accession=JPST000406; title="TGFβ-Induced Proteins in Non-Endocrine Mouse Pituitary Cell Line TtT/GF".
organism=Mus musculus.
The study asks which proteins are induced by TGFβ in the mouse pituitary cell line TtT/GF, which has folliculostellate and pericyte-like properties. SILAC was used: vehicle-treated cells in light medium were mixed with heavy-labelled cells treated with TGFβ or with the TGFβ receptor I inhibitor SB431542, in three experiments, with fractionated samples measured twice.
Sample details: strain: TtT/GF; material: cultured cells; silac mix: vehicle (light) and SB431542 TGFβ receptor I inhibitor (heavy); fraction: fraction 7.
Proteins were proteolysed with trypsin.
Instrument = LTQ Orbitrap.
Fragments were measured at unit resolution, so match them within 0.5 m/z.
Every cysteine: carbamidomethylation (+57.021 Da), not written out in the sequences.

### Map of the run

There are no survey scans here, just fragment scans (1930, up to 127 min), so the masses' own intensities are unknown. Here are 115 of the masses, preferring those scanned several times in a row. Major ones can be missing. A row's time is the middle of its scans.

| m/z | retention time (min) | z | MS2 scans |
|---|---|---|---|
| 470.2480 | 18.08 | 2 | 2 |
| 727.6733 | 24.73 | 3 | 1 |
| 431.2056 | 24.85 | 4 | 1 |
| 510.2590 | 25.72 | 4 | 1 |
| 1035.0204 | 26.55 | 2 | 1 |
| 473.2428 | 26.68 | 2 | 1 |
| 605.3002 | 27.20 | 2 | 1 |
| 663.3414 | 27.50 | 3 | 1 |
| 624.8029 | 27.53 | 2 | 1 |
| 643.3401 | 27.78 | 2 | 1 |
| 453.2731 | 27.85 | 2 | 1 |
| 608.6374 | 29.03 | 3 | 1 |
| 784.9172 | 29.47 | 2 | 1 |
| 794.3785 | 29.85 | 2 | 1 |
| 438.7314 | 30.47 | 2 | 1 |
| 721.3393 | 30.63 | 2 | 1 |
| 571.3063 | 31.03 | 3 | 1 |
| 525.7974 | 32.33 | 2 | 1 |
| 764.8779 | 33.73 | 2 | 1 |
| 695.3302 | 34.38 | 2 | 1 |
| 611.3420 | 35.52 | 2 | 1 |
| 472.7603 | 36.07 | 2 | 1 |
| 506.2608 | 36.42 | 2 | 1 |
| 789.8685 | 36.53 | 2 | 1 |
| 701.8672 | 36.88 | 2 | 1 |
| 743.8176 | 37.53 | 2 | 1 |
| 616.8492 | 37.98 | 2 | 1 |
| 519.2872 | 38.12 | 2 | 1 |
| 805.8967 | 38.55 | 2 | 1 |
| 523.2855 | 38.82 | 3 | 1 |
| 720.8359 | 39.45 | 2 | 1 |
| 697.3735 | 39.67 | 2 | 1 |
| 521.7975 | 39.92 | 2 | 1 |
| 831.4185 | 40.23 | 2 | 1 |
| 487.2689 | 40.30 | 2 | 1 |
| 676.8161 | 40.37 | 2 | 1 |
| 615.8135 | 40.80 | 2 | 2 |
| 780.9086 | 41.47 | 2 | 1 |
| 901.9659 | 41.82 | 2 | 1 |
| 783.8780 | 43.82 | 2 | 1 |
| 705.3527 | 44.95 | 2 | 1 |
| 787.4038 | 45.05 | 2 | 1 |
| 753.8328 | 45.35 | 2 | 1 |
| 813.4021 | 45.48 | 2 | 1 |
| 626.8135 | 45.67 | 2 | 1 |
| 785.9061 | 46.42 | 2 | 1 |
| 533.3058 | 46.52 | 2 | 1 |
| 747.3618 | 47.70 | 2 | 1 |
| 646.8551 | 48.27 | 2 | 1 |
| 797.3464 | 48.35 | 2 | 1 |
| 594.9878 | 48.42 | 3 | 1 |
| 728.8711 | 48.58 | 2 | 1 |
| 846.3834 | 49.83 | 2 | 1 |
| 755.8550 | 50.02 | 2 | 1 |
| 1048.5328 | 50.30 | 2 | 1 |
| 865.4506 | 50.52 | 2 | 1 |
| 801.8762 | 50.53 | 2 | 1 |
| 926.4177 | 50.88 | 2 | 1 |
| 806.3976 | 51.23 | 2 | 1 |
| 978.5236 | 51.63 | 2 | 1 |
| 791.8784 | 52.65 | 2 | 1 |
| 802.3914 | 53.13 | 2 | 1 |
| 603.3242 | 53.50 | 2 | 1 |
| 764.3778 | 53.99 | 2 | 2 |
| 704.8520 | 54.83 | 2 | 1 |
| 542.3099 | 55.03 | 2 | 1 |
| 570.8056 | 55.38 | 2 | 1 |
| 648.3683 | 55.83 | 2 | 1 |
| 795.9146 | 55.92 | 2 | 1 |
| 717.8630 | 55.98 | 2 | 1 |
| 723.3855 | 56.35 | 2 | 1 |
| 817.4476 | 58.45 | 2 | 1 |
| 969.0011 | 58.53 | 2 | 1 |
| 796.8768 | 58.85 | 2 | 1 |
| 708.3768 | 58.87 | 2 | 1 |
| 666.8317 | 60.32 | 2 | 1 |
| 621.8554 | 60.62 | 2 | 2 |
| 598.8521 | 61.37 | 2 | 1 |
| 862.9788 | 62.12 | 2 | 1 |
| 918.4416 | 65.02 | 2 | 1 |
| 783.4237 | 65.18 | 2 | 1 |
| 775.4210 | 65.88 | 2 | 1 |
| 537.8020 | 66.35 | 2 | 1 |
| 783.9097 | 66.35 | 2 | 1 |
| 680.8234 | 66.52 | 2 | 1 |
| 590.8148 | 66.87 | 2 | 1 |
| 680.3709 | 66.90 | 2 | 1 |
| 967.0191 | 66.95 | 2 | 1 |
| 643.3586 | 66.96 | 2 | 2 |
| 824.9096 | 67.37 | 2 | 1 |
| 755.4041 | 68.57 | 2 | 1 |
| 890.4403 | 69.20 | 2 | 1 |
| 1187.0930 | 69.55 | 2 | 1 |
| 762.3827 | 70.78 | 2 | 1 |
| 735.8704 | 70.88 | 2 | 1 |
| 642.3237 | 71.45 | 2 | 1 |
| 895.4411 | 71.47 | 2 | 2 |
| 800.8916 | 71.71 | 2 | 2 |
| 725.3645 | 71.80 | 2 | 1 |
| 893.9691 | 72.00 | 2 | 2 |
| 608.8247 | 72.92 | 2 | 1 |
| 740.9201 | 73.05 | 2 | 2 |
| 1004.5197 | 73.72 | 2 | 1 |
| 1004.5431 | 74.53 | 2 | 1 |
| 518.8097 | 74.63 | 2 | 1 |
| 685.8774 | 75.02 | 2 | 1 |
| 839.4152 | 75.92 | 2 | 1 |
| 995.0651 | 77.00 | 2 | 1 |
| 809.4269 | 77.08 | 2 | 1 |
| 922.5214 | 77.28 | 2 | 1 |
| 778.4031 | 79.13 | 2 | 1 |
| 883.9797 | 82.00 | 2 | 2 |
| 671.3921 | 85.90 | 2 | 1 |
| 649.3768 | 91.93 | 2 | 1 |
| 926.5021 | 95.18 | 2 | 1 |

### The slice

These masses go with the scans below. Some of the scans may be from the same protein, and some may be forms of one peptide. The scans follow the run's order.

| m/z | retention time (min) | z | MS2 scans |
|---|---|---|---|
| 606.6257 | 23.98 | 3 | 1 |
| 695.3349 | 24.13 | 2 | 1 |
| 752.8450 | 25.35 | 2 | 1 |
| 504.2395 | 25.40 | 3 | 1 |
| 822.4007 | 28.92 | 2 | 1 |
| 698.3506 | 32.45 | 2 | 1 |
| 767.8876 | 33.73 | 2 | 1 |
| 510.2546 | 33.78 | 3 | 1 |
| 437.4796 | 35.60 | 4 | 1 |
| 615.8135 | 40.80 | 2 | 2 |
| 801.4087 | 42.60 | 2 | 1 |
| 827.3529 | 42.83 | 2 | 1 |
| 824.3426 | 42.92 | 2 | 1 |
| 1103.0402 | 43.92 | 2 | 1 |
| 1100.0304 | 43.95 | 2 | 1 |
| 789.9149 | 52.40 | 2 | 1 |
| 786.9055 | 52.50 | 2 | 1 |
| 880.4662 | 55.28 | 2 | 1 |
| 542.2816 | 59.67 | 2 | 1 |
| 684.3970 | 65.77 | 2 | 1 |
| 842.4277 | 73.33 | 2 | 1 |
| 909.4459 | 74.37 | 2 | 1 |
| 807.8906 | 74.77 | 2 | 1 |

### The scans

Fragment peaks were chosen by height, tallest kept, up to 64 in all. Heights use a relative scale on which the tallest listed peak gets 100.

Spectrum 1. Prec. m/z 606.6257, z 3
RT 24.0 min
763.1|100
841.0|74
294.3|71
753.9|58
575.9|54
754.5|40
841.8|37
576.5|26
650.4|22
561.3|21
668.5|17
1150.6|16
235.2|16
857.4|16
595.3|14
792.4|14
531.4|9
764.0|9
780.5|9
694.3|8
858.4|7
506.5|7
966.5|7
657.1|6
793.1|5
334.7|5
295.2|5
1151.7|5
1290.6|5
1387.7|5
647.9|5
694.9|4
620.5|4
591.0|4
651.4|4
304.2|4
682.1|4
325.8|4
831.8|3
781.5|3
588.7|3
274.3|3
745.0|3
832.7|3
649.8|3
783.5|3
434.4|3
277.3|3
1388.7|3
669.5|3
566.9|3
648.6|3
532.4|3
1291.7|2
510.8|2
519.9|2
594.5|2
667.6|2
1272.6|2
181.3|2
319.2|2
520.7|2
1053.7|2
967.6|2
Hits:
1) HPSK[Label:13C(6)]PDPSGECNPDLR[Label:13C(6)] 99%
From: Histone-binding protein RBBP4 (Rbbp4, Q60972)
Annotated peaks: 181.3 = y1; 235.2 = b2; 294.3 = y2; 304.2 = b3-H2O; 506.5 = y4; 519.9 = b10++; 561.3 = y15+++; 566.9 = y10-H2O++; 575.9 = y10++; 620.5 = y5; 647.9 = b12-H2O++; 650.4 = b6-H2O; 657.1 = b12++; 668.5 = b6; 669.5 = b6 M+1; 682.1 = y12++; 753.9 = b14-H2O++; 763.1 = b14++; 780.5 = y6; 781.5 = y6 M+1; 783.5 = y14-H2O++; 792.4 = y14++; 841.0 = y15++; 966.5 = y8; 967.6 = y8 M+1; 1053.7 = y9; 1150.6 = y10; 1151.7 = y10 M+1

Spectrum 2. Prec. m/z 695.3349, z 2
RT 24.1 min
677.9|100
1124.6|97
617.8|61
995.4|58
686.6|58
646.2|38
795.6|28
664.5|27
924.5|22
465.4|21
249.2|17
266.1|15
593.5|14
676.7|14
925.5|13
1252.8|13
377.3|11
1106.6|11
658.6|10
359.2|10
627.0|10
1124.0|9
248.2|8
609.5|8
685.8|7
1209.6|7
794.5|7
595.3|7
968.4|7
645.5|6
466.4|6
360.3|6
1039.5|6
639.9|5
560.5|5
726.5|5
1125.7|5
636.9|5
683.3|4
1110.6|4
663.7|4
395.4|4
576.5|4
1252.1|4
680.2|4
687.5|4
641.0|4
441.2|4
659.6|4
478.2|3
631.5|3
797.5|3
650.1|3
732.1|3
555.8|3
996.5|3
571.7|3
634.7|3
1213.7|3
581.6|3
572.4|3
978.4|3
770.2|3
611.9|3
Hits:
1) HQEAEMAQNAVR[Label:13C(6)] 99%
From: Catenin beta-1 (Ctnnb1, Q02248)
Annotated peaks: 248.2 = b2-H2O; 249.2 = b2-NH3; 266.1 = b2; 377.3 = b3-H2O; 395.4 = b3; 465.4 = y4; 576.5 = y5-NH3; 593.5 = y5; 595.3 = b5; 617.8 = y11-H2O++; 627.0 = y11++; 664.5 = y6; 686.6 = p-H2O++; 726.5 = b6; 795.6 = y7; 797.5 = b7; 924.5 = y8; 995.4 = y9; 996.5 = y9 M+1; 1039.5 = b9; 1106.6 = y10-H2O; 1110.6 = b10; 1124.6 = y10; 1125.7 = y10 M+1; 1209.6 = b11; 1252.8 = y11

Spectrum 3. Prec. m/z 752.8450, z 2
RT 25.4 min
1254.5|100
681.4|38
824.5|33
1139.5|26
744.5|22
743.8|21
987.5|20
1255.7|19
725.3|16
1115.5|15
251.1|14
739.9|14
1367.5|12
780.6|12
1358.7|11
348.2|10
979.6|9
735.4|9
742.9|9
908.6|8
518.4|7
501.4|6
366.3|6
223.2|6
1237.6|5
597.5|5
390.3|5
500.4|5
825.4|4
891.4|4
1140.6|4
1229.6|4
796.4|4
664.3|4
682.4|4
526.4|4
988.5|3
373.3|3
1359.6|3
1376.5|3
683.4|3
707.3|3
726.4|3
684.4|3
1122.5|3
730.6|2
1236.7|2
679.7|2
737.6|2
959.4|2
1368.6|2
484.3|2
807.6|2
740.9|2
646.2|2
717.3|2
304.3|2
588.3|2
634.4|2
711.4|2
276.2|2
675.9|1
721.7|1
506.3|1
Hits:
1) HIDCAQVYQNEK 99%
From: Aldo-keto reductase family 1 member B1 (Akr1b1, P45376)
Annotated peaks: 223.2 = a2; 251.1 = b2; 276.2 = y2; 348.2 = b3-H2O; 366.3 = b3; 373.3 = y3-NH3; 390.3 = y3; 500.4 = y4-H2O; 501.4 = y4-NH3; 518.4 = y4; 526.4 = b4; 597.5 = b5; 664.3 = y5-NH3; 681.4 = y5; 682.4 = y5 M+1; 707.3 = b6-H2O; 725.3 = b6; 726.4 = b6 M+1; 743.8 = p-H2O++; 780.6 = y6; 796.4 = a7; 807.6 = b7-NH3; 824.5 = b7; 825.4 = b7 M+1; 891.4 = y7-NH3; 908.6 = y7; 979.6 = y8; 987.5 = b8; 988.5 = b8 M+1; 1115.5 = b9; 1122.5 = y9-NH3; 1139.5 = y9; 1140.6 = y9 M+1; 1229.6 = b10; 1236.7 = y10-H2O; 1237.6 = y10-NH3; 1254.5 = y10; 1255.7 = y10 M+1; 1358.7 = b11; 1359.6 = b11 M+1; 1367.5 = y11; 1368.6 = y11 M+1

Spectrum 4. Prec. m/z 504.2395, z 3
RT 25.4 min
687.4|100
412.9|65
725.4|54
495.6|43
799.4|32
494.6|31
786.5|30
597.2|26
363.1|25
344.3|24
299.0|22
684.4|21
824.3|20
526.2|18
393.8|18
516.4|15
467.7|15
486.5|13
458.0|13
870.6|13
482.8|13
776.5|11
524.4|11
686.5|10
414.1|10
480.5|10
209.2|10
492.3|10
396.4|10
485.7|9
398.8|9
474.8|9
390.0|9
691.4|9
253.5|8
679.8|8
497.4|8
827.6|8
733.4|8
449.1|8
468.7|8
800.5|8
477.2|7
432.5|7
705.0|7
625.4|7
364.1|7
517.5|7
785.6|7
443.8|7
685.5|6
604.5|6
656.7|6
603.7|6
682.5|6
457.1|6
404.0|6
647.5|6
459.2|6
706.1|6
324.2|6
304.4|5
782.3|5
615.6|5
Compared with scan 3, the neutral mass is about 6.02 Da heavier. Recurring here: that scan's b4, b5, b6 and b7. Moved by the same mass: that scan's y3 to 396.4, y4 to 524.4, y5 to 687.4, y6 to 786.5.
Hits:
1) HIDCAQVYQNEK[Label:13C(6)] 99%
From: Aldo-keto reductase family 1 member B1 (Akr1b1, P45376)
Annotated peaks: 344.3 = y5++; 363.1 = b6++; 393.8 = y6++; 396.4 = y3; 412.9 = b7++; 458.0 = y7++; 494.6 = b8++; 524.4 = y4; 526.2 = b4; 597.2 = b5; 679.8 = b11++; 687.4 = y5; 725.4 = b6; 786.5 = y6; 824.3 = b7

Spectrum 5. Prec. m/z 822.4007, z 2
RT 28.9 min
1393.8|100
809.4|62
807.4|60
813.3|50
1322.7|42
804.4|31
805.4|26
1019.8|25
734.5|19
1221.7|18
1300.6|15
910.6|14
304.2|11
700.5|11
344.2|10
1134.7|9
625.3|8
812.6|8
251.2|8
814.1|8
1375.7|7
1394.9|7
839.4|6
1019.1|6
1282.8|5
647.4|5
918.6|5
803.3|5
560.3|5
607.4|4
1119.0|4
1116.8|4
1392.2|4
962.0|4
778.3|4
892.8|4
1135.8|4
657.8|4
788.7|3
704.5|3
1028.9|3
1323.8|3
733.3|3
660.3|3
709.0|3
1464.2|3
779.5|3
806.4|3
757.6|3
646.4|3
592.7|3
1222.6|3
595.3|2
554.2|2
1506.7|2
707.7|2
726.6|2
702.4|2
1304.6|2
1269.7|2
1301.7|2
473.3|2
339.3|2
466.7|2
Hits:
1) HLATSDTLASSSEYR[Label:13C(6)] 99%
From: Endoplasmic reticulum metallopeptidase 1 (Ermp1, Q3UVK0)
Annotated peaks: 251.2 = b2; 304.2 = b3-H2O; 344.2 = y2; 473.3 = y3; 560.3 = y4; 607.4 = b6-H2O; 625.3 = b6; 647.4 = y5; 726.6 = b7; 734.5 = y6; 813.3 = p-H2O++; 839.4 = b8; 910.6 = b9; 918.6 = y8; 1019.8 = y9; 1134.7 = y10; 1135.8 = y10 M+1; 1221.7 = y11; 1222.6 = y11 M+1; 1300.6 = b13; 1301.7 = b13 M+1; 1304.6 = y12-H2O; 1322.7 = y12; 1323.8 = y12 M+1; 1375.7 = y13-H2O; 1393.8 = y13; 1394.9 = y13 M+1; 1506.7 = y14

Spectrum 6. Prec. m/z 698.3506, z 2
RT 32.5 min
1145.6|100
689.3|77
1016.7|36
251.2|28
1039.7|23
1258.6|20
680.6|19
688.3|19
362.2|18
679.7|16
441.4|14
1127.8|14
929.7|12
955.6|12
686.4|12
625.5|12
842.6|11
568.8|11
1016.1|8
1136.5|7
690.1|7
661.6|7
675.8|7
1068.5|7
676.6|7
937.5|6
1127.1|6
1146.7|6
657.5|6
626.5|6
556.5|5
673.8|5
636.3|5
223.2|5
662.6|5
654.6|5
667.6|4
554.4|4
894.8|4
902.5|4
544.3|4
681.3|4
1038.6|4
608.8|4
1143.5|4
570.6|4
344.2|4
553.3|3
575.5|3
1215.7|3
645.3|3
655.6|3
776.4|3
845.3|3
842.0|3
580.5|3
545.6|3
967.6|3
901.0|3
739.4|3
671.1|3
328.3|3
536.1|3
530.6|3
Hits:
1) HLESSGQTDIFR[Label:13C(6)] 99%
From: Spermatogenesis-defective protein 39 homolog (Vipas39, Q8BGQ1)
Annotated peaks: 223.2 = a2; 251.2 = b2; 328.3 = y2; 362.2 = b3-H2O; 441.4 = y3; 554.4 = b5; 556.5 = y4; 657.5 = y5; 689.3 = p-H2O++; 739.4 = b7; 842.6 = y7; 929.7 = y8; 937.5 = b9-H2O; 955.6 = b9; 1016.7 = y9; 1068.5 = b10; 1145.6 = y10; 1146.7 = y10 M+1; 1215.7 = b11; 1258.6 = y11

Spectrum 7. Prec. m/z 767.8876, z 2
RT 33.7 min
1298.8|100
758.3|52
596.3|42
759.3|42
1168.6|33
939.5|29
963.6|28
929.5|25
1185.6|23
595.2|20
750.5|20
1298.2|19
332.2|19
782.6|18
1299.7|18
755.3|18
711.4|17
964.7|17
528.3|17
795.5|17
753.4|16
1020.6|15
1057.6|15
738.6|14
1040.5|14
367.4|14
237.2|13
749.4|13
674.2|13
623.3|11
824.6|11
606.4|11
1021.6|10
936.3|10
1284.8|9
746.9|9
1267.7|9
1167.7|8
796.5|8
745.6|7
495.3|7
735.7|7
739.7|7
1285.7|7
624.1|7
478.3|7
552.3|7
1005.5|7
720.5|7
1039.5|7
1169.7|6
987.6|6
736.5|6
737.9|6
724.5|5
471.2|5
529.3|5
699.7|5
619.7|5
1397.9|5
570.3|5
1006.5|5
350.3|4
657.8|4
Hits:
1) HVLQQFADNDVSR[Label:13C(6)] 99%
From: Peroxisomal multifunctional enzyme type 2 (Hsd17b4, P51660)
Annotated peaks: 237.2 = b2; 332.2 = b3-H2O; 367.4 = y3; 478.3 = b4; 596.3 = y5; 606.4 = b5; 699.7 = y12++; 711.4 = y6; 753.4 = b6; 782.6 = y7; 824.6 = b7; 929.5 = y8; 939.5 = b8; 1039.5 = y9-H2O; 1040.5 = y9-NH3; 1057.6 = y9; 1167.7 = y10-H2O; 1168.6 = b10; 1169.7 = b10 M+1; 1185.6 = y10; 1267.7 = b11; 1298.8 = y11; 1299.7 = y11 M+1; 1397.9 = y12

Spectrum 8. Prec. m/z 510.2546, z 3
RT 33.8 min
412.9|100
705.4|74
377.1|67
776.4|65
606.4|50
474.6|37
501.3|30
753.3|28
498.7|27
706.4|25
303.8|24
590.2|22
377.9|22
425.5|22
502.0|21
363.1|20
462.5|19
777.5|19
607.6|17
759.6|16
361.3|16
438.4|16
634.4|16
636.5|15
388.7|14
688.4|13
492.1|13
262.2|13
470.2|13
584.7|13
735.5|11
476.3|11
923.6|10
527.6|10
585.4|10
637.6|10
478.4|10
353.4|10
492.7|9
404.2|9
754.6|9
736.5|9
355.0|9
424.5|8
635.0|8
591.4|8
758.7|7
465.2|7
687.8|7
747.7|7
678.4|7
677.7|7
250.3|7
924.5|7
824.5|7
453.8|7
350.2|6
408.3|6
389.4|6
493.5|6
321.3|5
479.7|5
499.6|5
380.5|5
Compared with scan 7, this peptide measures about 6.02 Da lighter. Recurring here: that scan's b4, b5, b6 and b7. Shifted by that mass: that scan's y3 to 361.3, y5 to 590.2, y6 to 705.4, y7 to 776.4, y8 to 923.6.
Hits:
1) HVLQQFADNDVSR 99%
From: Peroxisomal multifunctional enzyme type 2 (Hsd17b4, P51660)
Annotated peaks: 262.2 = y2; 303.8 = b5++; 350.2 = b3; 353.4 = y6++; 361.3 = y3; 377.1 = b6++; 388.7 = y7++; 412.9 = b7++; 462.5 = y8++; 470.2 = b8++; 476.3 = y4; 478.4 = b4; 527.6 = b9++; 584.7 = b10++; 590.2 = y5; 591.4 = y5 M+1; 606.4 = b5; 634.4 = b11++; 705.4 = y6; 706.4 = y6 M+1; 753.3 = b6; 776.4 = y7; 777.5 = y7 M+1; 824.5 = b7; 923.6 = y8; 924.5 = y8 M+1

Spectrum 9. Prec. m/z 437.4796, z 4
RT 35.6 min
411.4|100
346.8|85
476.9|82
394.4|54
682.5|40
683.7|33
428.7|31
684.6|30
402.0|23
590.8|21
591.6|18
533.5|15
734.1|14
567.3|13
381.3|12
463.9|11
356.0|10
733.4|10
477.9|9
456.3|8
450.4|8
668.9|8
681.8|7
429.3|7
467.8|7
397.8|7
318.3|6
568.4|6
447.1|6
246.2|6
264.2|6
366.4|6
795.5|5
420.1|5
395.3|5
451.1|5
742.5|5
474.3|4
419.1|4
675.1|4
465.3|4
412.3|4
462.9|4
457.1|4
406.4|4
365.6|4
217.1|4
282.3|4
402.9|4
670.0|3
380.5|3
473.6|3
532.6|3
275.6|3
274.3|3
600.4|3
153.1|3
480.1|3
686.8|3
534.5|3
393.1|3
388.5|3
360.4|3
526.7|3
Hits:
1) R[Label:13C(6)]K[Label:13C(6)]EEEHMIDWVEK[Label:13C(6)] 99%
From: ATP synthase peripheral stalk subunit b, mitochondrial (Atp5pb, Q9CQQ7)
Annotated peaks: 153.1 = y1; 264.2 = y2-H2O; 282.3 = y2; 356.0 = b8+++; 381.3 = y3; 394.4 = b9+++; 411.4 = b6++; 456.3 = b10+++; 463.9 = y7++; 476.9 = b7++; 533.5 = b8++; 567.3 = y4; 568.4 = y4 M+1; 590.8 = b9++; 682.5 = y5; 733.4 = b11++; 795.5 = y6

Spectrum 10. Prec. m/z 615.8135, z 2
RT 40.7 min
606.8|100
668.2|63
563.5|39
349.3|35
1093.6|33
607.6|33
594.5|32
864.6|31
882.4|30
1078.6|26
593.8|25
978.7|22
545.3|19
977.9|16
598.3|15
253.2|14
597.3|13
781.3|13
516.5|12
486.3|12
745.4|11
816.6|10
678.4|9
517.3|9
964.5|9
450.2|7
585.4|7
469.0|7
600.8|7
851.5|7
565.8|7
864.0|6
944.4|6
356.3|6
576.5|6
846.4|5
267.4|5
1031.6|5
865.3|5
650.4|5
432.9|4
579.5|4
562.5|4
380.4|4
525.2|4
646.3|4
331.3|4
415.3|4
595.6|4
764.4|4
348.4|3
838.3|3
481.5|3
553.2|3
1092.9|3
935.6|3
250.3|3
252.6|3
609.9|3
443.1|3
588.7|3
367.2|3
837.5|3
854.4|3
Hits:
1) HDNWDLTPVK[Label:13C(6)] 99%
From: Serum paraoxonase/lactonase 3 (Pon3, Q62087)
Annotated peaks: 253.2 = b2; 331.3 = y3-H2O; 349.3 = y3; 367.2 = b3; 525.2 = a4; 545.3 = y5-H2O; 553.2 = b4; 563.5 = y5; 606.8 = p-H2O++; 668.2 = b5; 678.4 = y6; 764.4 = b6-NH3; 781.3 = b6; 864.6 = y7; 865.3 = b7-NH3; 882.4 = b7; 978.7 = y8; 1078.6 = b9; 1093.6 = y9

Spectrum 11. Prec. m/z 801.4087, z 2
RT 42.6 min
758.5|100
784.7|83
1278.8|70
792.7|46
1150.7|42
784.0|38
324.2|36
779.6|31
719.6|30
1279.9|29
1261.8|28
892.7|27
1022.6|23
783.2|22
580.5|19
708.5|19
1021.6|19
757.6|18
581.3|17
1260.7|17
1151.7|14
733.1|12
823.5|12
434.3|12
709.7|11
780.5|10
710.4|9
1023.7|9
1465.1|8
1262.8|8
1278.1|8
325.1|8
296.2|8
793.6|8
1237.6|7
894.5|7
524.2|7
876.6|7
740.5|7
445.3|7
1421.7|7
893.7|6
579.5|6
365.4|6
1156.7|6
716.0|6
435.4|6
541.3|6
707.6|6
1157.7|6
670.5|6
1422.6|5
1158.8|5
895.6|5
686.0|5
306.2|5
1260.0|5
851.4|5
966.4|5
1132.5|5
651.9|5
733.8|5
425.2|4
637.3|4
Hits:
1) HWQEELAQSQALR[Label:13C(6)] 99%
From: F-box/WD repeat-containing protein 8 (Fbxw8, Q8BIA4)
Annotated peaks: 296.2 = a2; 306.2 = b2-H2O; 324.2 = b2; 365.4 = y3; 434.3 = b3-H2O; 580.5 = y5; 581.3 = b4; 708.5 = y6; 709.7 = y6 M+1; 710.4 = b5; 733.1 = y12++; 779.6 = y7; 780.5 = y7 M+1; 792.7 = p-H2O++; 823.5 = b6; 876.6 = b7-H2O; 892.7 = y8; 893.7 = y8 M+1; 894.5 = b7; 895.6 = b7 M+1; 1021.6 = y9; 1022.6 = b8; 1023.7 = b8 M+1; 1150.7 = y10; 1151.7 = y10 M+1; 1237.6 = b10; 1260.7 = y11-H2O; 1261.8 = y11-NH3; 1262.8 = y11-NH3 M+1; 1278.8 = y11; 1279.9 = y11 M+1; 1421.7 = b12; 1422.6 = b12 M+1

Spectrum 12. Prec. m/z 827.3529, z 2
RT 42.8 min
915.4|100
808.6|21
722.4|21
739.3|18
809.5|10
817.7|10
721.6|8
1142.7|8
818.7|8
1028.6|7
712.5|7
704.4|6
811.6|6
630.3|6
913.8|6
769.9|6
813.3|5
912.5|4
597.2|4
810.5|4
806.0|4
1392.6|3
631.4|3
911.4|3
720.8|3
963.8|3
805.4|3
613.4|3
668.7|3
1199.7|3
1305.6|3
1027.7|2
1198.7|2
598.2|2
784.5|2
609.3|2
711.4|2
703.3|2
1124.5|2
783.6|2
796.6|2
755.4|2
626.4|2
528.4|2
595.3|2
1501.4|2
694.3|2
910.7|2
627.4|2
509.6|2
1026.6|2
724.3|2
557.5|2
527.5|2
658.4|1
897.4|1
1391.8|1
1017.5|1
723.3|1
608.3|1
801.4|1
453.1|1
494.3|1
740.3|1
Hits:
1) CTSYNIPCTSDMAK[Label:13C(6)] 99%
From: SEC24 homolog C, COPII coat complex component (Sec24c, G3X972)
Annotated peaks: 609.3 = b5-NH3; 721.6 = b6-H2O; 722.4 = b6-NH3; 723.3 = b6-NH3 M+1; 739.3 = b6; 740.3 = b6 M+1; 808.6 = a7; 915.4 = y8; 1028.6 = y9; 1142.7 = y10; 1305.6 = y11; 1392.6 = y12

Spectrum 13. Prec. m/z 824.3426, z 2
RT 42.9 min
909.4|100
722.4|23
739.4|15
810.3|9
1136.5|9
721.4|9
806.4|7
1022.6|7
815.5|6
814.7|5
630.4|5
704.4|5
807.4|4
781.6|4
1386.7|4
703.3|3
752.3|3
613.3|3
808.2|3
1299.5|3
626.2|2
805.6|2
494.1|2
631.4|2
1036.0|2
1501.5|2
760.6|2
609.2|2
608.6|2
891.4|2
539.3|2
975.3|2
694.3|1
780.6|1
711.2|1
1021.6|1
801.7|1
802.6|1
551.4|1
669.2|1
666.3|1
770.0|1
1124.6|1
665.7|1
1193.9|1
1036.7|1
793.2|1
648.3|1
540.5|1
Compared with scan 12, this peptide measures about 6.02 Da lighter. Recurring here: scan 12's b6. Moved by the same mass: that scan's y8 to 909.4, y9 to 1022.6, y10 to 1136.5, y12 to 1386.7.
Hits:
1) CTSYNIPCTSDMAK 99%
From: SEC24 homolog C, COPII coat complex component (Sec24c, G3X972)
Annotated peaks: 494.1 = b4-H2O; 626.2 = b5; 721.4 = b6-H2O; 722.4 = b6-NH3; 739.4 = b6; 815.5 = p-H2O++; 909.4 = y8; 1022.6 = y9; 1136.5 = y10; 1386.7 = y12

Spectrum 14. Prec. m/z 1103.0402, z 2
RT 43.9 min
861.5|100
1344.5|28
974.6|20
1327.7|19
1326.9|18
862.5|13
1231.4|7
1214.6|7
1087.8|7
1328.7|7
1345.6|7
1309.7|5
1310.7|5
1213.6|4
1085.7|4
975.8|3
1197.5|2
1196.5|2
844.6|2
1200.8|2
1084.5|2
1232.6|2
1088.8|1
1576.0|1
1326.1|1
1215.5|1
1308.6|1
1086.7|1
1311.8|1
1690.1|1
Hits:
1) NTNDANSCQIIIPQNQVNR[Label:13C(6)] 90%
From: Rab GDP dissociation inhibitor beta (Gdi2, Q61598) (or a close relative)
Annotated peaks: 861.5 = y7; 862.5 = y7 M+1; 974.6 = y8; 975.8 = y8 M+1; 1087.8 = y9; 1088.8 = y9 M+1; 1213.6 = b11-H2O; 1214.6 = b11-NH3; 1215.5 = b11-NH3 M+1; 1231.4 = b11; 1232.6 = b11 M+1; 1326.9 = b12-H2O; 1327.7 = b12-NH3; 1344.5 = b12; 1345.6 = b12 M+1

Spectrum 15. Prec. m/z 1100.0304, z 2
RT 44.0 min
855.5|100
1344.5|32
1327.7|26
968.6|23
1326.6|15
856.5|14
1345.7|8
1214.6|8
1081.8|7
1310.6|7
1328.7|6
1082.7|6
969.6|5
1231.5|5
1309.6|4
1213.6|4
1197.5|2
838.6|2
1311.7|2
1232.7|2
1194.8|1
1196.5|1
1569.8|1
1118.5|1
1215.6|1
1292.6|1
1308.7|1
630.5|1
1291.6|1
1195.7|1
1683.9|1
Against scan 14, the neutral mass is about 6.02 Da lighter. Shared peaks include scan 14's b11 and b12. Shifted by that mass: that scan's y7 to 855.5, y8 to 968.6, y9 to 1081.8.
Hits:
1) NTNDANSCQIIIPQNQVNR 90%
From: Rab GDP dissociation inhibitor beta (Gdi2, Q61598) (or a close relative)
Annotated peaks: 855.5 = y7; 856.5 = y7 M+1; 968.6 = y8; 969.6 = y8 M+1; 1081.8 = y9; 1082.7 = y9 M+1; 1118.5 = b10; 1213.6 = b11-H2O; 1214.6 = b11-NH3; 1215.6 = b11-NH3 M+1; 1231.5 = b11; 1232.7 = b11 M+1; 1326.6 = b12-H2O; 1327.7 = b12-NH3; 1328.7 = b12-NH3 M+1; 1344.5 = b12; 1345.7 = b12 M+1

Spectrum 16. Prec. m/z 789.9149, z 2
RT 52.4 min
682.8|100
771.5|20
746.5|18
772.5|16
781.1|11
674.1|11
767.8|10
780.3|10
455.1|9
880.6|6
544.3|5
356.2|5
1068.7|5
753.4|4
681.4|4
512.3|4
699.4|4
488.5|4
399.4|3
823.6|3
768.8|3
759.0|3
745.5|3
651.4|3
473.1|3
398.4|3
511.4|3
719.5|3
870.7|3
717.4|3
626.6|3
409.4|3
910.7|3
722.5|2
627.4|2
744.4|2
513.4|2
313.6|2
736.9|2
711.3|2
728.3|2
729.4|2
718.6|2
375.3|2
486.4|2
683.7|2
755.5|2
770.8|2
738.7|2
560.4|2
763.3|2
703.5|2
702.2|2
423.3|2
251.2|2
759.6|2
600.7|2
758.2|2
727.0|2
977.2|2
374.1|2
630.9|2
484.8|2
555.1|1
Hits:
1) TLPAQGMGTAEVLER[Label:13C(6)] 99%
From: Sphingosine-1-phosphate lyase 1 (Sgpl1, Q8R0X7)
Annotated peaks: 423.3 = y3; 511.4 = b5; 651.4 = y5; 674.1 = y13-H2O++; 681.4 = b7-H2O; 682.8 = y13++; 699.4 = b7; 722.5 = y6; 781.1 = p-H2O++; 823.6 = y7; 880.6 = y8; 1068.7 = y10

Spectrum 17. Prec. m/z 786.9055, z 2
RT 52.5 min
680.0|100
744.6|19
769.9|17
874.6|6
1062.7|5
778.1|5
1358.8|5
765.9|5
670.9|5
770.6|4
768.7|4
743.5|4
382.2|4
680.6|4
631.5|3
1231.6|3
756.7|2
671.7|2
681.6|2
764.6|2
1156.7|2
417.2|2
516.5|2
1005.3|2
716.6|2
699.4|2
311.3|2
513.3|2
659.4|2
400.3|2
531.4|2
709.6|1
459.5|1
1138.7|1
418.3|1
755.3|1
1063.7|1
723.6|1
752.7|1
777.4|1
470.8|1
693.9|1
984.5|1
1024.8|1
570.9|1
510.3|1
Compared with scan 16, this peptide measures about 6.02 Da lighter. Moved by the same mass, divided by the ion's charge: scan 16's y3 to 417.2, y8 to 874.6, y10 to 1062.7, y13++ to 680.0.
Hits:
1) TLPAQGMGTAEVLER 99%
From: Sphingosine-1-phosphate lyase 1 (Sgpl1, Q8R0X7)
Annotated peaks: 417.2 = y3; 516.5 = y4; 631.5 = y12++; 680.0 = y13++; 778.1 = p-H2O++; 874.6 = y8; 1062.7 = y10; 1063.7 = y10 M+1; 1138.7 = b12-H2O; 1156.7 = b12; 1358.8 = y13

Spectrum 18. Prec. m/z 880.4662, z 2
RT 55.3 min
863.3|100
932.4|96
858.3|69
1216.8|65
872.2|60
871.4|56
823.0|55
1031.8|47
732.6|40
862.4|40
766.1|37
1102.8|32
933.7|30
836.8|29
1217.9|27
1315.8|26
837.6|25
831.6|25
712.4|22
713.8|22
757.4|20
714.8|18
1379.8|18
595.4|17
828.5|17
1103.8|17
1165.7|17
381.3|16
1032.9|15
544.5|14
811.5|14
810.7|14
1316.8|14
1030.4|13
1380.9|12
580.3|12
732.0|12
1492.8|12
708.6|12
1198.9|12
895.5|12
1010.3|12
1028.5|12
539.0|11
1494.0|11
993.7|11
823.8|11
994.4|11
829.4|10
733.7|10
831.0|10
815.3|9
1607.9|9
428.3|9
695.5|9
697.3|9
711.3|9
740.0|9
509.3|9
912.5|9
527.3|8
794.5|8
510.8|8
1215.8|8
Hits:
1) DNSQVNAVTVHTLLDK[Label:13C(6)] 99%
From: Caveolae-associated protein 2 (Cavin2, Q63918)
Annotated peaks: 381.3 = y3; 428.3 = b4-NH3; 527.3 = b5-NH3; 544.5 = b5; 595.4 = y5; 712.4 = b7-NH3; 732.6 = y6; 733.7 = y6 M+1; 766.1 = y14++; 811.5 = b8-NH3; 823.0 = y15++; 828.5 = b8; 829.4 = b8 M+1; 831.6 = y7; 871.4 = p-H2O++; 912.5 = b9-NH3; 1028.5 = b10; 1031.8 = y9; 1032.9 = y9 M+1; 1102.8 = y10; 1103.8 = y10 M+1; 1165.7 = b11; 1216.8 = y11; 1217.9 = y11 M+1; 1315.8 = y12; 1316.8 = y12 M+1; 1379.8 = b13; 1380.9 = b13 M+1; 1492.8 = b14; 1494.0 = b14 M+1; 1607.9 = b15

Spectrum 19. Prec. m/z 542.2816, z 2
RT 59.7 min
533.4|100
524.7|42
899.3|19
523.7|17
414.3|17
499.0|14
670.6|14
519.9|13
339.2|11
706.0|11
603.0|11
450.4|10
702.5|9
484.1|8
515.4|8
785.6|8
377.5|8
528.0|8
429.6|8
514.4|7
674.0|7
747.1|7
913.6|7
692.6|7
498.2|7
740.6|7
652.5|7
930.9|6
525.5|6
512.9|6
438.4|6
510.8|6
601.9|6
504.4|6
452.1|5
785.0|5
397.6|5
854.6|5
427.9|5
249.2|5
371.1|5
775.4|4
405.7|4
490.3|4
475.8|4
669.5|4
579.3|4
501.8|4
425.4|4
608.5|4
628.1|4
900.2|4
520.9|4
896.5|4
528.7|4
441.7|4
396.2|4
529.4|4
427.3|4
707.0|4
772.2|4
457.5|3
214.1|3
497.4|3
Hits:
1) SPNDFALWK[Label:13C(6)] 99%
From: Cysteine--tRNA ligase, cytoplasmic (Cars1, Q9ER72)
Annotated peaks: 339.2 = y2; 396.2 = b4-H2O; 414.3 = b4; 450.4 = y7++; 499.0 = y8++; 523.7 = y4; 533.4 = p-H2O++; 670.6 = y5; 785.6 = y6; 913.6 = b8-H2O

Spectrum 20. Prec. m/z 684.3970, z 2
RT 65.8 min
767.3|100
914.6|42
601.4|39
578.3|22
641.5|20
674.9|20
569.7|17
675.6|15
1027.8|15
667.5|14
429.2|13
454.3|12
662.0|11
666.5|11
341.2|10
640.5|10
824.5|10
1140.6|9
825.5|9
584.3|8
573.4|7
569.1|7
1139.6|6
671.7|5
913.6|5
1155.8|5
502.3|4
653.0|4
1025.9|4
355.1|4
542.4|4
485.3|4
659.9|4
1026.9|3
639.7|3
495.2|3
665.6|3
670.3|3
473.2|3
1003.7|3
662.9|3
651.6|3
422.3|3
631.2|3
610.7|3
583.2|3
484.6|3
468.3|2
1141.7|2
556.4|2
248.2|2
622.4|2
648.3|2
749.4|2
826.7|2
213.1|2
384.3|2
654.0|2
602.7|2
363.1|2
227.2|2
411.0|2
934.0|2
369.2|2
Hits:
1) LVQLFPSDTTLK[Label:13C(6)] 99%
From: Aspartyl/asparaginyl beta-hydroxylase (Asph, Q8BSY0)
Annotated peaks: 213.1 = b2; 248.2 = y2-H2O; 341.2 = b3; 384.3 = y7++; 454.3 = b4; 468.3 = y4; 573.4 = a5; 578.3 = y10++; 584.3 = b5-NH3; 601.4 = b5; 749.4 = y7-H2O; 767.3 = y7; 914.6 = y8; 1027.8 = y9

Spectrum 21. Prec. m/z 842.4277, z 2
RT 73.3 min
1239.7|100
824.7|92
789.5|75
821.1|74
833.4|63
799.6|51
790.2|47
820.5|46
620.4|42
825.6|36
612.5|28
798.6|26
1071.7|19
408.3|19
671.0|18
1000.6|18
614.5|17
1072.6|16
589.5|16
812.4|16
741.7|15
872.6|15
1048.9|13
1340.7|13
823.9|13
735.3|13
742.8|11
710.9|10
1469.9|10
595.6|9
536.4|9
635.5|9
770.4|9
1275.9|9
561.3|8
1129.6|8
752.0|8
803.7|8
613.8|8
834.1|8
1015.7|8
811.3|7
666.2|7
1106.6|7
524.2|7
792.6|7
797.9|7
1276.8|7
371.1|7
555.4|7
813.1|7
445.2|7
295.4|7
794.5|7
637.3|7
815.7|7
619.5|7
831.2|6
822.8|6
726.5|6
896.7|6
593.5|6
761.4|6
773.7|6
Hits:
1) TLETPAAQMEGFLNR[Label:13C(6)] 99%
From: Spectrin beta chain, non-erythrocytic 1 (Sptbn1, Q62261)
Annotated peaks: 295.4 = y2; 408.3 = y3; 445.2 = b4; 524.2 = b5-H2O; 536.4 = y9++; 555.4 = y4; 612.5 = y5; 620.4 = y11++; 671.0 = y12++; 726.5 = y13-H2O++; 735.3 = y13++; 794.5 = b8-H2O; 812.4 = b8; 833.4 = p-H2O++; 872.6 = y7; 1000.6 = y8; 1071.7 = y9; 1072.6 = b10; 1129.6 = b11; 1239.7 = y11; 1340.7 = y12; 1469.9 = y13

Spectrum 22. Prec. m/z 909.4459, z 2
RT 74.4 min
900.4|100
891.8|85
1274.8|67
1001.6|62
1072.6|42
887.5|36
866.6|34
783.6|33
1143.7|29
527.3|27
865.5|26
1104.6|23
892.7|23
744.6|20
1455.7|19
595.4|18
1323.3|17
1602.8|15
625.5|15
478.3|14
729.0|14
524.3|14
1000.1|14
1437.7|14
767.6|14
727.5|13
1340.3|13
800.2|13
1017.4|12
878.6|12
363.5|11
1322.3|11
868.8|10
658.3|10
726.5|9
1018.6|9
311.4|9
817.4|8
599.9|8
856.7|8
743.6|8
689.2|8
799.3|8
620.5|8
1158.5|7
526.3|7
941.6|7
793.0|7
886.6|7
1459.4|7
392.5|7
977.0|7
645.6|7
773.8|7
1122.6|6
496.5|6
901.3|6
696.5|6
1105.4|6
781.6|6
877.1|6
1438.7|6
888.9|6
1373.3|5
Hits:
1) QSTQVMAASMSAFDPLK[Label:13C(6)] 99%
From: TFG protein (Tfg, Q9Z1A1)
Annotated peaks: 363.5 = y3; 478.3 = y4; 526.3 = b5-H2O; 527.3 = b5-NH3; 625.5 = y5; 658.3 = b6-NH3; 696.5 = y6; 783.6 = y7; 793.0 = y15-H2O++; 817.4 = b8; 886.6 = b9-H2O; 887.5 = b9-NH3; 900.4 = p-H2O++; 1001.6 = y9; 1072.6 = y10; 1104.6 = b11-H2O; 1122.6 = b11; 1143.7 = y11; 1274.8 = y12; 1437.7 = b14-H2O; 1455.7 = b14; 1602.8 = y15

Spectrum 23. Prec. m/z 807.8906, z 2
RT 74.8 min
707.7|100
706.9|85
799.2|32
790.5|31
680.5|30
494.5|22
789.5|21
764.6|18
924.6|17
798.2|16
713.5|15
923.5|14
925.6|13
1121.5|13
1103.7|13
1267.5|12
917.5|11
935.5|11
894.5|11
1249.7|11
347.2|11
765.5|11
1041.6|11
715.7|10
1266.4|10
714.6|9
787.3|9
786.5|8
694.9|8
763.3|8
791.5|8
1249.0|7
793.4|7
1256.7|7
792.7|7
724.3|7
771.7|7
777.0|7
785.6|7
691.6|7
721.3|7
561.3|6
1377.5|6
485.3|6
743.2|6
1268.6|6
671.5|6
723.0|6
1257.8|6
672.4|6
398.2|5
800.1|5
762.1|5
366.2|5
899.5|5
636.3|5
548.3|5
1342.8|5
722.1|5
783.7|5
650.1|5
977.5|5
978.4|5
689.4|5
Hits:
1) GDWSQFTLWQQGR[Label:13C(6)] 99%
From: Aspartyl/asparaginyl beta-hydroxylase (Asph, Q8BSY0)
Annotated peaks: 366.2 = y3; 494.5 = y4; 680.5 = y5; 721.3 = b6; 793.4 = y6; 799.2 = p-H2O++; 894.5 = y7; 917.5 = b8-H2O; 935.5 = b8; 1041.6 = y8; 1103.7 = b9-H2O; 1121.5 = b9; 1249.7 = b10; 1256.7 = y10; 1257.8 = y10 M+1

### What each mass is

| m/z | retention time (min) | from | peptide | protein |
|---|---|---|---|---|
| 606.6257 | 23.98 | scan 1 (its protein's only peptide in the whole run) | HPSK[Label:13C(6)]PDPSGECNPDLR[Label:13C(6)] | Rbbp4 (rests on one peptide) |
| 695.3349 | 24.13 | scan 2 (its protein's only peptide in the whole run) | HQEAEMAQNAVR[Label:13C(6)] | Ctnnb1 (rests on one peptide) |
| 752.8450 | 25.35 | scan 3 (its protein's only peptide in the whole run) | HIDCAQVYQNEK | Akr1b1 (rests on one peptide) |
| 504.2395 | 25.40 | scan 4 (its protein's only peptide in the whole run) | HIDCAQVYQNEK[Label:13C(6)] | Akr1b1 (rests on one peptide) |
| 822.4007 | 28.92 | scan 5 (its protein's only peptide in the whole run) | HLATSDTLASSSEYR[Label:13C(6)] | Ermp1 (rests on one peptide) |
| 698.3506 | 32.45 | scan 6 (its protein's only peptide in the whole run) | HLESSGQTDIFR[Label:13C(6)] | Vipas39 (rests on one peptide) |
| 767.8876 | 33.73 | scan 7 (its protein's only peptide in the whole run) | HVLQQFADNDVSR[Label:13C(6)] | Hsd17b4 (rests on one peptide) |
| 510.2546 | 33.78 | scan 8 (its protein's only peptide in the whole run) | HVLQQFADNDVSR | Hsd17b4 (rests on one peptide) |
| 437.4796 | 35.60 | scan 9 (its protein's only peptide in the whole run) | R[Label:13C(6)]K[Label:13C(6)]EEEHMIDWVEK[Label:13C(6)] | Atp5pb (rests on one peptide) |
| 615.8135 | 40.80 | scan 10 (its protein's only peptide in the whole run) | HDNWDLTPVK[Label:13C(6)] | Pon3 (rests on one peptide) |
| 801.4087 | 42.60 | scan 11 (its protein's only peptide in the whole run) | HWQEELAQSQALR[Label:13C(6)] | Fbxw8 (rests on one peptide) |
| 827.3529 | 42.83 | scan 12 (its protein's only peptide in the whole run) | CTSYNIPCTSDMAK[Label:13C(6)] | Sec24c (rests on one peptide) |
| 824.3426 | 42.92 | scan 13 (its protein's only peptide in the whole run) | CTSYNIPCTSDMAK | Sec24c (rests on one peptide) |
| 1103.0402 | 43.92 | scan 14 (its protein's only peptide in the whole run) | NTNDANSCQIIIPQNQVNR[Label:13C(6)] | Gdi2 (or a close relative) (rests on one peptide) |
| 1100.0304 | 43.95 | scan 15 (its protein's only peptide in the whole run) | NTNDANSCQIIIPQNQVNR | Gdi2 (or a close relative) (rests on one peptide) |
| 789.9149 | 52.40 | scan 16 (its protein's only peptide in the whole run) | TLPAQGMGTAEVLER[Label:13C(6)] | Sgpl1 (rests on one peptide) |
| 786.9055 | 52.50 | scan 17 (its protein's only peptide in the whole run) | TLPAQGMGTAEVLER | Sgpl1 (rests on one peptide) |
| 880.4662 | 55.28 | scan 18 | DNSQVNAVTVHTLLDK[Label:13C(6)] | Cavin2 |
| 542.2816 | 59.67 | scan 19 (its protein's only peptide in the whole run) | SPNDFALWK[Label:13C(6)] | Cars1 (rests on one peptide) |
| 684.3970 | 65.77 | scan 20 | LVQLFPSDTTLK[Label:13C(6)] | Asph |
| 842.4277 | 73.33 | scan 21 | TLETPAAQMEGFLNR[Label:13C(6)] | Sptbn1 |
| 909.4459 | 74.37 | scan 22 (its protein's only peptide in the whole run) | QSTQVMAASMSAFDPLK[Label:13C(6)] | Tfg (rests on one peptide) |
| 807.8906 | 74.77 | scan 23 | GDWSQFTLWQQGR[Label:13C(6)] | Asph |

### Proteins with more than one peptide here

- Scans 20 and 23: 2 peptides of Aspartyl/asparaginyl beta-hydroxylase (Asph, Q8BSY0). These scans cover residues 429-440 and 606-618 of its 741 residues.